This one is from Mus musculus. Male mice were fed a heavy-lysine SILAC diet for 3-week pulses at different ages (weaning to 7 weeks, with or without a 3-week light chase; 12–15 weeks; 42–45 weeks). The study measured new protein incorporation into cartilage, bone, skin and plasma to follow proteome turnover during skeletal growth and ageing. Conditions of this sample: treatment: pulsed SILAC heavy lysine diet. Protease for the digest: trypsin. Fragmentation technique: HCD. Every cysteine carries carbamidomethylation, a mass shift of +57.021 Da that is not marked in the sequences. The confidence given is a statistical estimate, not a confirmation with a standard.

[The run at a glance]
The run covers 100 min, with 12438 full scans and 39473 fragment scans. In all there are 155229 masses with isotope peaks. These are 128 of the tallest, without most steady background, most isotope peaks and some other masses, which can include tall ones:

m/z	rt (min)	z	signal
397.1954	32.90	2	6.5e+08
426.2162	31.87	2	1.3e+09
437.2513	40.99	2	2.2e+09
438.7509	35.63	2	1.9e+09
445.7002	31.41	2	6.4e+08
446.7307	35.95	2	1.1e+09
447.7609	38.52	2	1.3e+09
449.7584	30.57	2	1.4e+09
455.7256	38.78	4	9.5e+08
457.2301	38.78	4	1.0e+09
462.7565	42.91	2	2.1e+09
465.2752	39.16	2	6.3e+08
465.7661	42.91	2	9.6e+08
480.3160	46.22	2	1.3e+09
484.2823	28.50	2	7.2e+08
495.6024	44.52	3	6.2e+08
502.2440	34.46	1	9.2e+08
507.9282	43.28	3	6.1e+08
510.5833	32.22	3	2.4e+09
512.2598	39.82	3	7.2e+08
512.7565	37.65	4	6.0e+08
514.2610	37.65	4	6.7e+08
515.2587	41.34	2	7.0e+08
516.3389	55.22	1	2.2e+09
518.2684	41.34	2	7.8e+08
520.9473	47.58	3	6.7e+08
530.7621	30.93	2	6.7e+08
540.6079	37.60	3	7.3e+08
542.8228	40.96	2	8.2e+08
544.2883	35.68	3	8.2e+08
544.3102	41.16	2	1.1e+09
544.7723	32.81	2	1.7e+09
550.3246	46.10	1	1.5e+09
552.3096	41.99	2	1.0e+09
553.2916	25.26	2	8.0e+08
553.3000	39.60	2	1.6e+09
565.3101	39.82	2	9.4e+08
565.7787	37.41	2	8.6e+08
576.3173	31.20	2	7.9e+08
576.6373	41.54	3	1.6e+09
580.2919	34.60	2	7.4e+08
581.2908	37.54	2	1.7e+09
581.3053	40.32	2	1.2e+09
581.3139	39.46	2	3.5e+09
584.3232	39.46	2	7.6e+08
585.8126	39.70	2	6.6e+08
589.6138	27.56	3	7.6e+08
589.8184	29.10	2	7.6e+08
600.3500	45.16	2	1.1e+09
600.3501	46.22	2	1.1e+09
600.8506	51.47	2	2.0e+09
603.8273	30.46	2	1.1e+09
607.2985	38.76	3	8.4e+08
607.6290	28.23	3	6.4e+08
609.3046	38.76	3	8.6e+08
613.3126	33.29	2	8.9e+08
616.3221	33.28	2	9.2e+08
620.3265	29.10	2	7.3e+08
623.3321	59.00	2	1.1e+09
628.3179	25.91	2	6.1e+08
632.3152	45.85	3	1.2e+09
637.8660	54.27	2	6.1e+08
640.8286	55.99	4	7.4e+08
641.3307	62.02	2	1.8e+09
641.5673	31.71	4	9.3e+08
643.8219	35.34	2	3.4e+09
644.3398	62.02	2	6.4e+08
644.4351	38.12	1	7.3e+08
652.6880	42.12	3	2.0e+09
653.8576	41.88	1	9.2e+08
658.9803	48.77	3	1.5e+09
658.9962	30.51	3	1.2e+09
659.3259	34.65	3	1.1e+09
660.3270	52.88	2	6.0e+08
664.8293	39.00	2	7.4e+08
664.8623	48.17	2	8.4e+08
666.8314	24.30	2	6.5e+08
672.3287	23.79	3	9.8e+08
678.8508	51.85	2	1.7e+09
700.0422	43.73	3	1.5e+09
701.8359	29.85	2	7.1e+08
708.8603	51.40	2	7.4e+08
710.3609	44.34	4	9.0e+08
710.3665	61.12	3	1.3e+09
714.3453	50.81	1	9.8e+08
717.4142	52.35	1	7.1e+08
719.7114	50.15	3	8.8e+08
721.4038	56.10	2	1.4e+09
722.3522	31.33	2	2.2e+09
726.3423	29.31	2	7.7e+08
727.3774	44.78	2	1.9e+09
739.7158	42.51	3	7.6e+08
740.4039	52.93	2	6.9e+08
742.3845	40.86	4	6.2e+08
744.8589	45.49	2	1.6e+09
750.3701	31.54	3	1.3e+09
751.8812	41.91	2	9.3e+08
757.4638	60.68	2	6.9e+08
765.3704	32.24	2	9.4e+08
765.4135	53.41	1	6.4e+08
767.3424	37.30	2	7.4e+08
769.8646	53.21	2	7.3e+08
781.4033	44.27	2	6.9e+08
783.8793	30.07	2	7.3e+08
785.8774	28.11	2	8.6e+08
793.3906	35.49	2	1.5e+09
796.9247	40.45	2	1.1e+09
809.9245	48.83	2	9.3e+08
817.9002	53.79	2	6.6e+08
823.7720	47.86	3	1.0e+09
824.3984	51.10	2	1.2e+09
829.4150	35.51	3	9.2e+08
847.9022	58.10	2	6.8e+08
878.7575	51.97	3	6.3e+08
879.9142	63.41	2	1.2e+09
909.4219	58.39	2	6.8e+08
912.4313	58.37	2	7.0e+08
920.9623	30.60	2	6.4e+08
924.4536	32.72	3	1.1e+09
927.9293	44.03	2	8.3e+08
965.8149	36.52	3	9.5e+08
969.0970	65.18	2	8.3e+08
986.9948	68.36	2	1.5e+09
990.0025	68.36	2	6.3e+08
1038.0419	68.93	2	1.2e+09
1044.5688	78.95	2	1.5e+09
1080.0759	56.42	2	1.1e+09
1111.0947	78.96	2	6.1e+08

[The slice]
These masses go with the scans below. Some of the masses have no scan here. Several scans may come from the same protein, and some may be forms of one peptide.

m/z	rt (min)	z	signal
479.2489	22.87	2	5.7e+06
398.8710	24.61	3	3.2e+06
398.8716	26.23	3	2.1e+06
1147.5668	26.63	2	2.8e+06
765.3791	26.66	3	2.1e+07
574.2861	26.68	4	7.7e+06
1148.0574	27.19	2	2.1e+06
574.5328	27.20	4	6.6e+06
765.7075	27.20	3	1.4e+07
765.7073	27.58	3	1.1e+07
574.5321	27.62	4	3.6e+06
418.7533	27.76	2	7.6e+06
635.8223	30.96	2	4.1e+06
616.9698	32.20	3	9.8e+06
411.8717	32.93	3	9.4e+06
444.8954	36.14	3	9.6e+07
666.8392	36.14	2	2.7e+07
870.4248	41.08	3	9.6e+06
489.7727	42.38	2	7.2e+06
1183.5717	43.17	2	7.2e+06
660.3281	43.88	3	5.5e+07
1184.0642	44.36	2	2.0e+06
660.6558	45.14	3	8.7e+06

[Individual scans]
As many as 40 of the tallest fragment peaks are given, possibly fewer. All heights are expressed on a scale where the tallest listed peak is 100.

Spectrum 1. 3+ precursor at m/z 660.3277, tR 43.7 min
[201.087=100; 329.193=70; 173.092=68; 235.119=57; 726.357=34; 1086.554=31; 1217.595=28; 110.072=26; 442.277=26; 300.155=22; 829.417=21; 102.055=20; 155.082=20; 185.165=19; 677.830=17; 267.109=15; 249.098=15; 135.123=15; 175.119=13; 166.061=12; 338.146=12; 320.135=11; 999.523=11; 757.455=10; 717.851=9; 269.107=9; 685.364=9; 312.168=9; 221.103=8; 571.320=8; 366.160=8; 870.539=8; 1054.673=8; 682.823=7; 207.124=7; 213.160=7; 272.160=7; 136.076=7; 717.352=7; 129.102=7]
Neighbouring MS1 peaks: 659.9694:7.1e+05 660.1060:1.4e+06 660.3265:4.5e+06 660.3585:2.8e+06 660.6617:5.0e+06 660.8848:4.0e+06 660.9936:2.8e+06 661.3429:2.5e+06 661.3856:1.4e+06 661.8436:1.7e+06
Marked peaks: 175.119 is y1; 329.193 is y3; 442.277 is y4; 571.320 is y5; 685.364 is y6; 829.417 is y8; 999.523 is y10; 1086.554 is y11; 1217.595 is y12; 677.830 is y13++; 726.357 is y14++; 201.087 is b2; 300.155 is b3; 312.168 is y3-NH3; 717.352 is y14-H2O++; 173.092 is a2; 272.160 is a3; 155.082 is int. PG; 185.165 is int. VI-CO; 207.124 is int. PH-CO; 213.160 is int. VI; 235.119 is int. PH; 269.107 is int. HM; 366.160 is int. PHM; 102.055 is imm(E); 110.072 is imm(H); 717.851 is y14-H2O++ isotope
Call: AEVIDPHMSGLGSNEIPGR (prob. 0.99)
Source protein: Matrix extracellular phosphoglycoprotein (Mepe, Q8K4L6)

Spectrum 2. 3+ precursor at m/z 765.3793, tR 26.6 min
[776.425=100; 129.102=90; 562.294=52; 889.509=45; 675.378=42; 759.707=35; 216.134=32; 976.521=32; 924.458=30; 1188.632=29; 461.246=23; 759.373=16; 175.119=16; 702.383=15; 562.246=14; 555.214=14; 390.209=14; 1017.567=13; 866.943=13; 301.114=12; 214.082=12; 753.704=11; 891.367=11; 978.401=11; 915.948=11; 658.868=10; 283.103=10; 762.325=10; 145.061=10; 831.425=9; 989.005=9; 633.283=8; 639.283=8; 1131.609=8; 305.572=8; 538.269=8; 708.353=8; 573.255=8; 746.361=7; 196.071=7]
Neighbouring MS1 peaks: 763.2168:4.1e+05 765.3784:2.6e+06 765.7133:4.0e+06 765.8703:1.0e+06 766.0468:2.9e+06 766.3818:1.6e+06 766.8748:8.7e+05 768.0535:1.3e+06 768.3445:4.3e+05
Marked peaks: 175.119 is y1; 390.209 is y3; 461.246 is y4; 562.294 is y5; 675.378 is y6; 776.425 is y7; 889.509 is y8; 1017.567 is y9; 1131.609 is y10; 1188.632 is y11; 658.868 is y12++; 702.383 is y13++; 831.425 is y15++; 866.943 is y16++; 924.458 is y17++; 145.061 is b2; 562.246 is b6; 633.283 is b7; 762.325 is b8; 891.367 is b9; 978.401 is b10; 639.283 is b13++; 915.948 is y17-NH3++; 214.082 is b3-H2O; 301.114 is b4-H2O; 573.255 is b12-H2O++; 759.373 is prec-H2O+++; 759.707 is prec-NH3+++; 216.134 is int. SK
Call: GSSSKDAEESKGNQLTLTASQR (prob. 0.99)
Source protein: Matrix extracellular phosphoglycoprotein (Mepe, Q8K4L6)

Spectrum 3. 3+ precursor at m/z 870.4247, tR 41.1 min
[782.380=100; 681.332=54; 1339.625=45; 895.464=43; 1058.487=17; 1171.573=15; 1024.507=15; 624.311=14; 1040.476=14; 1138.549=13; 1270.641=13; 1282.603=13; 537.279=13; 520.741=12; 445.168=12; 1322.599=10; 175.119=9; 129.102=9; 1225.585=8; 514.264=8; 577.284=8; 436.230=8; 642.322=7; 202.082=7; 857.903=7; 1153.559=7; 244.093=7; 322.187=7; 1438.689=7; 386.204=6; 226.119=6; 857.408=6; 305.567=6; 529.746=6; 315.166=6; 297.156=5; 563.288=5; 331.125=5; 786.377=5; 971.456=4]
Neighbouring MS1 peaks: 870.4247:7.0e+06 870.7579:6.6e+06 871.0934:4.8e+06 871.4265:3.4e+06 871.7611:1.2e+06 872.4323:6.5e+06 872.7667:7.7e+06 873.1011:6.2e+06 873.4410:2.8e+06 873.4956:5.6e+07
Marked peaks: 175.119 is y1; 322.187 is y2; 436.230 is y3; 537.279 is y4; 624.311 is y5; 681.332 is y6; 782.380 is y7; 895.464 is y8; 1024.507 is y9; 1138.549 is y10; 1225.585 is y11; 1282.603 is y12; 1339.625 is y13; 1438.689 is y14; 315.166 is b3; 386.204 is b4; 514.264 is b5; 642.322 is b7; 786.377 is b9; 857.408 is b10; 971.456 is b12; 1058.487 is b13; 529.746 is b13++; 1171.573 is b14; 1270.641 is b15; 857.903 is b20++; 1322.599 is y13-NH3; 226.119 is b2-H2O; 297.156 is b3-H2O; 1040.476 is b13-H2O; 520.741 is b13-H2O++; 1153.559 is b14-H2O; 577.284 is b14-H2O++; 202.082 is int. SN; 244.093 is int. NE; 331.125 is int. SNE
Call: DKAAQGAGSAGGSLVGGSNEITGSTNFR (prob. 0.99)
Source protein: Matrix extracellular phosphoglycoprotein (Mepe, Q8K4L6)

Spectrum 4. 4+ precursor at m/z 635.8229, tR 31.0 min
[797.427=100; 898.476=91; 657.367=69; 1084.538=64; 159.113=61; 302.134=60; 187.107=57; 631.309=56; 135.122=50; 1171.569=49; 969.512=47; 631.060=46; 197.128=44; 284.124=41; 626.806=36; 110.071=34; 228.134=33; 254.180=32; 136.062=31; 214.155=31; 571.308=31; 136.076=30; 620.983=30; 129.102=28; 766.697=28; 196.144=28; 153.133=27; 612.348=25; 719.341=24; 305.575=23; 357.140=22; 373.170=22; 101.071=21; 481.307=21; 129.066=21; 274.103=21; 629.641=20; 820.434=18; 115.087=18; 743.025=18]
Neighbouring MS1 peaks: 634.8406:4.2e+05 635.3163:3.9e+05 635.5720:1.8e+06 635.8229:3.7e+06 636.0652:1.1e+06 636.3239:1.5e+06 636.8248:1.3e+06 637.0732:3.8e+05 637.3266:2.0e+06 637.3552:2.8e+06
Marked peaks: 657.367 is y6; 820.434 is y7; 228.134 is b2; 631.060 is prec-NH3++++; 101.071 is imm(Q); 110.071 is imm(H); 136.076 is imm(Y); 631.309 is prec-NH3++++ isotope
Call: INAGSQNAHQGKVEFHYPQVASR picked at isotope +2 (prob. 0.60); other (prob. 0.40)
Source protein: Matrix extracellular phosphoglycoprotein (Mepe, Q8K4L6), if the peptide is right

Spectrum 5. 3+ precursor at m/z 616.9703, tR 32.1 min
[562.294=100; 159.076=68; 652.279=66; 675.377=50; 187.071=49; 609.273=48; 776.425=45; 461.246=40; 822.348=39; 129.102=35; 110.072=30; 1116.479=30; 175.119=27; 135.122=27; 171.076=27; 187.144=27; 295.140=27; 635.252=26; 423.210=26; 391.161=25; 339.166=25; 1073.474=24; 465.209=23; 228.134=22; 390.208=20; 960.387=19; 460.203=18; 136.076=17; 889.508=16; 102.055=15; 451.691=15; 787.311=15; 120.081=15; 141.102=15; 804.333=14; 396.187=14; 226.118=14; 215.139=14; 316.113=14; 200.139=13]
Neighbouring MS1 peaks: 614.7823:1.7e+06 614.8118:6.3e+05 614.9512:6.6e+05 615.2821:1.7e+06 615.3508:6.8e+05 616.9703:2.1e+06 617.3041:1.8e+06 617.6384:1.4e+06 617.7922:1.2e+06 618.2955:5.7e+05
Compared with scan 2, this peptide measures about 445.23 Da lighter. Shared peaks include scan 2's y1, y3, y4, y5, y6, y7 and y8.
Marked peaks: 175.119 is y1; 390.208 is y3; 461.246 is y4; 562.294 is y5; 675.377 is y6; 776.425 is y7; 889.508 is y8; 187.071 is b2; 316.113 is b3; 960.387 is b9; 1073.474 is b10; 159.076 is a2; 187.144 is int. LT-CO; 215.139 is int. LT; 102.055 is imm(E)
Call: DAEESKGN(deam)QLTLTASQR (prob. 0.75); DAEESKGNQ(deam)LTLTASQR (prob. 0.15)
The fragments leave the site open.
Source protein: Matrix extracellular phosphoglycoprotein (Mepe, Q8K4L6)

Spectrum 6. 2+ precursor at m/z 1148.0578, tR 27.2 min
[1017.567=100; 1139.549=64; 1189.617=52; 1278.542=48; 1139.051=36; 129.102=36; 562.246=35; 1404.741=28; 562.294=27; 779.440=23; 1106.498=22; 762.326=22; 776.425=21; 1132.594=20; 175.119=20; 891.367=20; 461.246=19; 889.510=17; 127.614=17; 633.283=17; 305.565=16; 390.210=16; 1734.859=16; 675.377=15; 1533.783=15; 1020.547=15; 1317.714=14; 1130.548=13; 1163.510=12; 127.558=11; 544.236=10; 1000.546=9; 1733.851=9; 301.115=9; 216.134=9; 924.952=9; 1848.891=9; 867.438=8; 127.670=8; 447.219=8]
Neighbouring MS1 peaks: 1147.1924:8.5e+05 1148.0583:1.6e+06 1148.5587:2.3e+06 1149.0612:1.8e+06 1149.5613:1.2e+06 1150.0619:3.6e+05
Against scan 2, the neutral mass is about 0.98 Da heavier. Recurring here: scan 2's y1, y3, y4, y5, y6, y7, y8 and y9. Shifted by that mass, divided by the ion's charge: scan 2's y10 to 1132.594, y11 to 1189.617, y16++ to 867.438, y17++ to 924.952.
Marked peaks: 175.119 is y1; 390.210 is y3; 461.246 is y4; 562.294 is y5; 675.377 is y6; 776.425 is y7; 889.510 is y8; 1017.567 is y9; 1132.594 is y10; 1189.617 is y11; 1317.714 is y12; 1404.741 is y13; 1533.783 is y14; 867.438 is y16++; 1848.891 is y17; 924.952 is y17++; 447.219 is b5; 562.246 is b6; 633.283 is b7; 762.326 is b8; 891.367 is b9; 1106.498 is b11; 1163.510 is b12; 1278.542 is b13; 1000.546 is y9-NH3; 301.115 is b4-H2O; 544.236 is b6-H2O; 1139.051 is prec-H2O++; 1139.549 is prec-NH3++; 216.134 is int. SK
Call: GSSSKDAEESKGN(deam)QLTLTASQR (prob. 0.99)
Source protein: Matrix extracellular phosphoglycoprotein (Mepe, Q8K4L6)

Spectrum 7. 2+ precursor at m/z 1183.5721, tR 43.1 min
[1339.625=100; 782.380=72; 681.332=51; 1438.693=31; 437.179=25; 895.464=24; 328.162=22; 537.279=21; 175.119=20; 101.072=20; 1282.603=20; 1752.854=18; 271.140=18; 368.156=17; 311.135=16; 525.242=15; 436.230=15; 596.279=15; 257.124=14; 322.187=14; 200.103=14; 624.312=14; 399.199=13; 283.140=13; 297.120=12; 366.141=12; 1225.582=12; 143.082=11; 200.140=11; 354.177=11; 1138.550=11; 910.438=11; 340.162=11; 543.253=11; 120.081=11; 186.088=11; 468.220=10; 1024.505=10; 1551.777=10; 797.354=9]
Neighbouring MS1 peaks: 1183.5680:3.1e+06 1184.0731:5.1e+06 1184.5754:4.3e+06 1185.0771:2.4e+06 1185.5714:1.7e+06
Compared with scan 3, the neutral mass is about 243.12 Da lighter. Shared peaks include scan 3's y7, y8, y9, y10, y11, y12, y13 and y14. Shifted by that mass: scan 3's b4 to 143.082 (b2 here), b5 to 271.140 (b3 here), b7 to 399.199 (b5 here), b9 to 543.253 (b7 here).
Marked peaks: 175.119 is y1; 322.187 is y2; 436.230 is y3; 537.279 is y4; 624.312 is y5; 681.332 is y6; 782.380 is y7; 895.464 is y8; 1024.505 is y9; 1138.550 is y10; 1225.582 is y11; 1282.603 is y12; 1339.625 is y13; 1438.693 is y14; 1551.777 is y15; 1752.854 is y18; 143.082 is b2; 271.140 is b3; 328.162 is b4; 399.199 is b5; 543.253 is b7; 311.135 is b4-NH3; 525.242 is b7-H2O; 596.279 is b8-H2O; 797.354 is b11-H2O; 910.438 is b12-H2O; 186.088 is int. QG; 200.103 is int. AQ; 257.124 is int. AQG; 101.072 is imm(Q); 120.081 is imm(F)
Call: AAQGAGSAGGSLVGGSNEITGSTNFR (prob. 0.99)
Source protein: Matrix extracellular phosphoglycoprotein (Mepe, Q8K4L6)

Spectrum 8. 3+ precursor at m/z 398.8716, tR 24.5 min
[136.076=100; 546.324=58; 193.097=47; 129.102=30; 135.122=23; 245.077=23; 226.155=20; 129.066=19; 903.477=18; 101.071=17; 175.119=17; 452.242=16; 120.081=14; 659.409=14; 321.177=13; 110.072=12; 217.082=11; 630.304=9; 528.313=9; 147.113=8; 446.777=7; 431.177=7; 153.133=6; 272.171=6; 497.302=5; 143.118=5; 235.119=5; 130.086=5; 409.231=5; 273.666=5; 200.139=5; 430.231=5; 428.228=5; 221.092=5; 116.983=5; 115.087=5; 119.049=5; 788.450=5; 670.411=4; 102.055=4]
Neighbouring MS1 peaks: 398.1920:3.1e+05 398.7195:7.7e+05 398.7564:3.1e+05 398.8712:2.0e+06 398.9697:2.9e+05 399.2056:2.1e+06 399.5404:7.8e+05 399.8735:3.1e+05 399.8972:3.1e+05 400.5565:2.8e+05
Marked peaks: 147.113 is y1; 321.177 is y3; 546.324 is y5; 273.666 is y5++; 659.409 is y6; 788.450 is y7; 903.477 is y8; 452.242 is y8++; 129.066 is b2; 129.102 is y1-H2O; 130.086 is y1-NH3; 528.313 is y5-H2O; 101.071 is a2; 193.097 is int. GY-CO; 217.082 is int. N(deam)E-CO; 221.092 is int. GY; 226.155 is int. PK; 245.077 is int. N(deam)E; 102.055 is imm(E); 136.076 is imm(Y)
Call: AGYN(deam)EIPKSSK (prob. 0.99)
Source protein: Matrix extracellular phosphoglycoprotein (Mepe, Q8K4L6)

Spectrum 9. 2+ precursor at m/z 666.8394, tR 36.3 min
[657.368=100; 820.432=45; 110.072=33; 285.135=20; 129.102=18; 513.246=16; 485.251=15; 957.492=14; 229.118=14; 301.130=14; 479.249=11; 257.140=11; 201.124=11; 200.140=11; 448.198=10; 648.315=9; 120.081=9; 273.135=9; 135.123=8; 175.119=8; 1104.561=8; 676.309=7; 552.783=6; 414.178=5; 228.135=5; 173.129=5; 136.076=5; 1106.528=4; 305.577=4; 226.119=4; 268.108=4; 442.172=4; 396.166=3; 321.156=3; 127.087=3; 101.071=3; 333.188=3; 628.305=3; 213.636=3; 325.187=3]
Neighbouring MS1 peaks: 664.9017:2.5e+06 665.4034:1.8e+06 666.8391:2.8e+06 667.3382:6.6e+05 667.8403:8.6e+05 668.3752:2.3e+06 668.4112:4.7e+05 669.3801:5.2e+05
Marked peaks: 175.119 is y1; 333.188 is y3; 657.368 is y6; 820.432 is y7; 957.492 is y8; 479.249 is y8++; 1104.561 is y9; 552.783 is y9++; 229.118 is b2; 513.246 is b4; 676.309 is b5; 201.124 is a2; 485.251 is a4; 648.315 is a5; 200.140 is int. QV-CO; 226.119 is int. PQ; 228.135 is int. QV; 257.140 is int. FH-CO; 273.135 is int. HY-CO; 285.135 is int. FH; 301.130 is int. HY; 325.187 is int. PQV; 396.166 is int. EFH-H2O; 414.178 is int. EFH; 448.198 is int. FHY; 101.071 is imm(Q); 110.072 is imm(H); 120.081 is imm(F); 136.076 is imm(Y)
Call: VEFHYPQVASR (prob. 0.99)
Source protein: Matrix extracellular phosphoglycoprotein (Mepe, Q8K4L6)

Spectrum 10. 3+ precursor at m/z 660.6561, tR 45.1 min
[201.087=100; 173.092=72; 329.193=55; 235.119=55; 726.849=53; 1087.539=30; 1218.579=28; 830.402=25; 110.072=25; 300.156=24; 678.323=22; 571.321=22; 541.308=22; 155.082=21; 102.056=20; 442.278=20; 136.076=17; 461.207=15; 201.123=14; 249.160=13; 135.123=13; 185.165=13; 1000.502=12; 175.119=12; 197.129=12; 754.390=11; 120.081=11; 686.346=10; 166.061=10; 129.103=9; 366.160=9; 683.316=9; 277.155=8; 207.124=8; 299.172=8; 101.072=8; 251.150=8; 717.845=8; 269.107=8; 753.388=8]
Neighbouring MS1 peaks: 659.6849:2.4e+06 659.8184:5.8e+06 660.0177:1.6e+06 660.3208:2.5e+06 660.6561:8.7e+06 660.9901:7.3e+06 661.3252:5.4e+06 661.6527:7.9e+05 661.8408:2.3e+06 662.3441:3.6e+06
Compared with scan 1, the neutral mass is about 0.99 Da heavier. Recurring here: scan 1's b2, b3, y1, y3, y4 and y5. Shifted by that mass: scan 1's y6 to 686.346, y8 to 830.402, y10 to 1000.502, y11 to 1087.539, y12 to 1218.579.
Marked peaks: 175.119 is y1; 329.193 is y3; 442.278 is y4; 571.321 is y5; 686.346 is y6; 830.402 is y8; 1000.502 is y10; 1087.539 is y11; 1218.579 is y12; 678.323 is y13++; 726.849 is y14++; 201.087 is b2; 300.156 is b3; 277.155 is y5-H2O++; 717.845 is y14-H2O++; 173.092 is a2; 155.082 is int. PG; 207.124 is int. PH-CO; 235.119 is int. PH; 269.107 is int. HM; 366.160 is int. PHM; 102.056 is imm(E); 110.072 is imm(H)
Call: AEVIDPHMSGLGSN(deam)EIPGR (prob. 0.99)
Source protein: Matrix extracellular phosphoglycoprotein (Mepe, Q8K4L6)

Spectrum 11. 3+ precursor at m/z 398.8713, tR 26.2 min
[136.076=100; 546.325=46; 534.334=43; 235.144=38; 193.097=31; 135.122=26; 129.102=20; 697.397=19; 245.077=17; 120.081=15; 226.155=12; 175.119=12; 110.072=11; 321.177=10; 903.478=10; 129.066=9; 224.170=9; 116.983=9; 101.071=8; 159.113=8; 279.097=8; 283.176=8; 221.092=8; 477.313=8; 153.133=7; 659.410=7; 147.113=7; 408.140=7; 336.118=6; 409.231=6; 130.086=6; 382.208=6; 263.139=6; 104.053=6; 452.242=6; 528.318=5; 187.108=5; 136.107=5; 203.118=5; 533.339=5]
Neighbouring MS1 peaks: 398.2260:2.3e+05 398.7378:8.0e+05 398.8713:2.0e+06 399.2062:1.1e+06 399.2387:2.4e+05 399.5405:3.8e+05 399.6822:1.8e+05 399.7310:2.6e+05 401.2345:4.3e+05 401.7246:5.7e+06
Same precursor as scan 8, but 2 min later. Shared peaks include scan 8's b2, y1, y3, y5, y6, y8 and y8++.
Marked peaks: 147.113 is y1; 321.177 is y3; 546.325 is y5; 659.410 is y6; 903.478 is y8; 452.242 is y8++; 129.066 is b2; 129.102 is y1-H2O; 130.086 is y1-NH3; 528.318 is y5-H2O; 101.071 is a2; 336.118 is int. GYN(deam); 408.140 is int. YN(deam)E; 136.076 is imm(Y)
Call: AGYN(deam)EIPKSSK (prob. 0.98)
Source protein: Matrix extracellular phosphoglycoprotein (Mepe, Q8K4L6)

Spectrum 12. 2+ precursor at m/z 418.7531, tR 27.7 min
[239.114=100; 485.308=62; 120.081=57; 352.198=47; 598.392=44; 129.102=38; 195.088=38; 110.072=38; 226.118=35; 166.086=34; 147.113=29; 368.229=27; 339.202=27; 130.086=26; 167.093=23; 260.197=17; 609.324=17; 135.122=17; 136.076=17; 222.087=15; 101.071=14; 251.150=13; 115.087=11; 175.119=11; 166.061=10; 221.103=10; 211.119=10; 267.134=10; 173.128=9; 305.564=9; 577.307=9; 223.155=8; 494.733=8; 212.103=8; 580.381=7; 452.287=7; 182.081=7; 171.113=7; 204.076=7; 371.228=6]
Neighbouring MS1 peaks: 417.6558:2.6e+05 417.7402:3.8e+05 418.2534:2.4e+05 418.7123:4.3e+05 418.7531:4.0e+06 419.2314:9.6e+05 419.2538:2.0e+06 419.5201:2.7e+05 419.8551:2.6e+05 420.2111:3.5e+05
Marked peaks: 147.113 is y1; 260.197 is y2; 485.308 is y4; 598.392 is y5; 368.229 is y6++; 239.114 is b2; 352.198 is b3; 577.307 is b5; 129.102 is y1-H2O; 130.086 is y1-NH3; 371.228 is y3-NH3; 221.103 is b2-H2O; 211.119 is a2; 223.155 is int. HL-CO; 226.118 is int. PQ; 251.150 is int. HL; 339.202 is int. LPQ; 452.287 is int. LPQI; 101.071 is imm(Q); 110.072 is imm(H)
Call: THLPQIK (prob. 0.99)
Source protein: Matrix extracellular phosphoglycoprotein (Mepe, Q8K4L6)

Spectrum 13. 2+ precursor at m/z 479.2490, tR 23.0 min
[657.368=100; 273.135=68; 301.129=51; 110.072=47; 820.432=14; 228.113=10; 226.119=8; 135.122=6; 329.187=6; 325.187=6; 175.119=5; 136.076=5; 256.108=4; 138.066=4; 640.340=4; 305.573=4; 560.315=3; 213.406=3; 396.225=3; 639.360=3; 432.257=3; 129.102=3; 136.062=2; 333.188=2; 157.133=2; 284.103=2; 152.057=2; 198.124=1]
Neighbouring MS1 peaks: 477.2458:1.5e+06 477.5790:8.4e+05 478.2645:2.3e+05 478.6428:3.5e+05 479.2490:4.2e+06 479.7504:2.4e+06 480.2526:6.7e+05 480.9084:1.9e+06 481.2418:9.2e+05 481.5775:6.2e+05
Relative to scan 9, the neutral mass is about 375.18 Da lighter. Recurring here: scan 9's y1, y3, y6 and y7. Shifted by that mass: that scan's b5 to 301.129 (b2 here).
Marked peaks: 175.119 is y1; 333.188 is y3; 432.257 is y4; 560.315 is y5; 657.368 is y6; 329.187 is y6++; 820.432 is y7; 301.129 is b2; 639.360 is y6-H2O; 640.340 is y6-NH3; 273.135 is a2; 198.124 is int. PQ-CO; 226.119 is int. PQ; 325.187 is int. PQV; 396.225 is int. PQVA; 110.072 is imm(H); 136.076 is imm(Y)
Call: HYPQVASR (prob. 0.99)
Source protein: Matrix extracellular phosphoglycoprotein (Mepe, Q8K4L6)

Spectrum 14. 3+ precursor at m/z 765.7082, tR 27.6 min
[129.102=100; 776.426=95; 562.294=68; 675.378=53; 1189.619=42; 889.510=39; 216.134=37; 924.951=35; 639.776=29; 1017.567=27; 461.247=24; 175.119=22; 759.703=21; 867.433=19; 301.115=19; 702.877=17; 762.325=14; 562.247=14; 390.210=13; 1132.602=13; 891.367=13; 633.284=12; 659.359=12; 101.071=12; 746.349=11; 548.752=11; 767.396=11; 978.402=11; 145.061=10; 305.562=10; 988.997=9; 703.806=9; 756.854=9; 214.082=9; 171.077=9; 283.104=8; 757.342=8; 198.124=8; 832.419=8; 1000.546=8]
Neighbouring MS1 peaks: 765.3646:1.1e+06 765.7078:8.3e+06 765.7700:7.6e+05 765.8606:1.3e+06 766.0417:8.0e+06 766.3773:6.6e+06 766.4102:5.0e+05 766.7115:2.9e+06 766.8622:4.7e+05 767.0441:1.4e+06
Same neutral mass as scan 6, at another charge and at about the same time. Recurring here: that scan's y6, y7, y8, y9, y10, y11, y16++ and y17++.
Marked peaks: 175.119 is y1; 390.210 is y3; 461.247 is y4; 562.294 is y5; 675.378 is y6; 776.426 is y7; 889.510 is y8; 1017.567 is y9; 1132.602 is y10; 1189.619 is y11; 659.359 is y12++; 702.877 is y13++; 767.396 is y14++; 867.433 is y16++; 924.951 is y17++; 988.997 is y18++; 145.061 is b2; 562.247 is b6; 633.284 is b7; 762.325 is b8; 891.367 is b9; 978.402 is b10; 639.776 is b13++; 703.806 is b14++; 1000.546 is y9-NH3; 214.082 is b3-H2O; 301.115 is b4-H2O; 759.703 is prec-H2O+++; 198.124 is int. SK-H2O; 216.134 is int. SK; 101.071 is imm(Q)
Call: GSSSKDAEESKGN(deam)QLTLTASQR (prob. 0.99)
Source protein: Matrix extracellular phosphoglycoprotein (Mepe, Q8K4L6)

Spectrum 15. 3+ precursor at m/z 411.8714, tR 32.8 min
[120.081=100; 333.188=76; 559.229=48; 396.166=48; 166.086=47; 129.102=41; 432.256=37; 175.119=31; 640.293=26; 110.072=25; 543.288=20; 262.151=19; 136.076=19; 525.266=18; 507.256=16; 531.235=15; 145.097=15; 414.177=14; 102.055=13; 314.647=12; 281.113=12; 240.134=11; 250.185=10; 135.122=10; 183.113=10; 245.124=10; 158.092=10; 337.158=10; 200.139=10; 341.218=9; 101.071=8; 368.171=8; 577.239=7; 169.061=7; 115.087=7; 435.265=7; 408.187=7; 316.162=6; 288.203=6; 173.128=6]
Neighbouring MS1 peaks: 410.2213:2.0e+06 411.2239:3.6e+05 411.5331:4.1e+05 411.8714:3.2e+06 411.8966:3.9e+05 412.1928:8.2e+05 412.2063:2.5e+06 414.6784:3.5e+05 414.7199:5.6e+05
Relative to scan 9, the neutral mass is about 99.07 Da lighter. Shared peaks include scan 9's y1 and y3. Shifted by that mass: scan 9's b4 to 414.177 (b3 here), b5 to 577.239 (b4 here).
Marked peaks: 175.119 is y1; 262.151 is y2; 333.188 is y3; 432.256 is y4; 414.177 is b3; 577.239 is b4; 158.092 is y1-NH3; 245.124 is y2-NH3; 316.162 is y3-NH3; 543.288 is y5-NH3; 396.166 is b3-H2O; 559.229 is b4-H2O; 102.055 is a1; 101.071 is imm(Q); 110.072 is imm(H); 120.081 is imm(F); 136.076 is imm(Y)
Call: EFHYPQVASR (prob. 0.99)
Source protein: Matrix extracellular phosphoglycoprotein (Mepe, Q8K4L6)

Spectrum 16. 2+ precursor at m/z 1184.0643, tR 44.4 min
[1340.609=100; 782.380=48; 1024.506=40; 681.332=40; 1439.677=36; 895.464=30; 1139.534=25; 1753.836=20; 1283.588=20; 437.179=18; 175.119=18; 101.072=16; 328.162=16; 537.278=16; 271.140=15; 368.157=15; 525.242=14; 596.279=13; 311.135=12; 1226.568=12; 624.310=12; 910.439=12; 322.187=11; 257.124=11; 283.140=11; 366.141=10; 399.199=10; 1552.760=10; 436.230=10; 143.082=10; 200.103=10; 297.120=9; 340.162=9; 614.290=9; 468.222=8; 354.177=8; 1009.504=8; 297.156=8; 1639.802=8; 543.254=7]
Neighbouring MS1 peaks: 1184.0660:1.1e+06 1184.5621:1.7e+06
Compared with scan 7, the neutral mass is about 0.98 Da heavier. Shared peaks include scan 7's y2, y3, y4, y5, y6, y7, y8 and y9. Shifted by that mass: scan 7's y10 to 1139.534, y11 to 1226.568, y12 to 1283.588, y13 to 1340.609, y14 to 1439.677.
Marked peaks: 175.119 is y1; 322.187 is y2; 436.230 is y3; 537.278 is y4; 624.310 is y5; 681.332 is y6; 782.380 is y7; 895.464 is y8; 1024.506 is y9; 1139.534 is y10; 1226.568 is y11; 1283.588 is y12; 1340.609 is y13; 1439.677 is y14; 1552.760 is y15; 1639.802 is y16; 1753.836 is y18; 143.082 is b2; 271.140 is b3; 328.162 is b4; 399.199 is b5; 543.254 is b7; 614.290 is b8; 311.135 is b4-NH3; 525.242 is b7-H2O; 596.279 is b8-H2O; 910.439 is b12-H2O; 1009.504 is b13-H2O; 200.103 is int. AQ; 257.124 is int. AQG; 101.072 is imm(Q)
Call: AAQGAGSAGGSLVGGSN(deam)EITGSTNFR (prob. 0.99)
Source protein: Matrix extracellular phosphoglycoprotein (Mepe, Q8K4L6)

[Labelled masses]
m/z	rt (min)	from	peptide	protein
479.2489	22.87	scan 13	HYPQVASR	Mepe
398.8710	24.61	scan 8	AGYN(deam)EIPKSSK	Mepe
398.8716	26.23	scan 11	AGYN(deam)EIPKSSK	Mepe
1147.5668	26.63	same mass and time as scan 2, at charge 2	GSSSKDAEESKGNQLTLTASQR	Mepe
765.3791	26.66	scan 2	GSSSKDAEESKGNQLTLTASQR	Mepe
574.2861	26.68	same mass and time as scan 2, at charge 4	GSSSKDAEESKGNQLTLTASQR	Mepe
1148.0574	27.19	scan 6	GSSSKDAEESKGN(deam)QLTLTASQR	Mepe
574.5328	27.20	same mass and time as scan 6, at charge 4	GSSSKDAEESKGN(deam)QLTLTASQR	Mepe
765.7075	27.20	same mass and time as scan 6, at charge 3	GSSSKDAEESKGN(deam)QLTLTASQR	Mepe
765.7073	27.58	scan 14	GSSSKDAEESKGN(deam)QLTLTASQR	Mepe
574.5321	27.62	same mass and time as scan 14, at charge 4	GSSSKDAEESKGN(deam)QLTLTASQR	Mepe
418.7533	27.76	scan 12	THLPQIK	Mepe
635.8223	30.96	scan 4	INAGSQNAHQGKVEFHYPQVASR picked at isotope +2 (uncertain)	Mepe, if the peptide is right
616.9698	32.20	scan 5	DAEESKGN(deam)QLTLTASQR (site uncertain)	Mepe
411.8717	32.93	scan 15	EFHYPQVASR	Mepe
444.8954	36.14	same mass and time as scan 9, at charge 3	VEFHYPQVASR	Mepe
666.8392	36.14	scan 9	VEFHYPQVASR	Mepe
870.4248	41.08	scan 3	DKAAQGAGSAGGSLVGGSNEITGSTNFR	Mepe
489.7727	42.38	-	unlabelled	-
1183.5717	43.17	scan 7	AAQGAGSAGGSLVGGSNEITGSTNFR	Mepe
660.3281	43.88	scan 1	AEVIDPHMSGLGSNEIPGR	Mepe
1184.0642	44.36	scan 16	AAQGAGSAGGSLVGGSN(deam)EITGSTNFR	Mepe
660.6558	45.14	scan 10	AEVIDPHMSGLGSN(deam)EIPGR	Mepe

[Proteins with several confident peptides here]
- Scans 1, 2, 3, 5, 6, 7, 8, 9, 10, 11, 12, 13, 14, 15 and 16: 10 peptides of Matrix extracellular phosphoglycoprotein (Mepe, Q8K4L6). These scans cover residues 160-166, 225-243, 255-282, 304-314 and 327-359 of its 441 residues. Scan 4 may belong here too.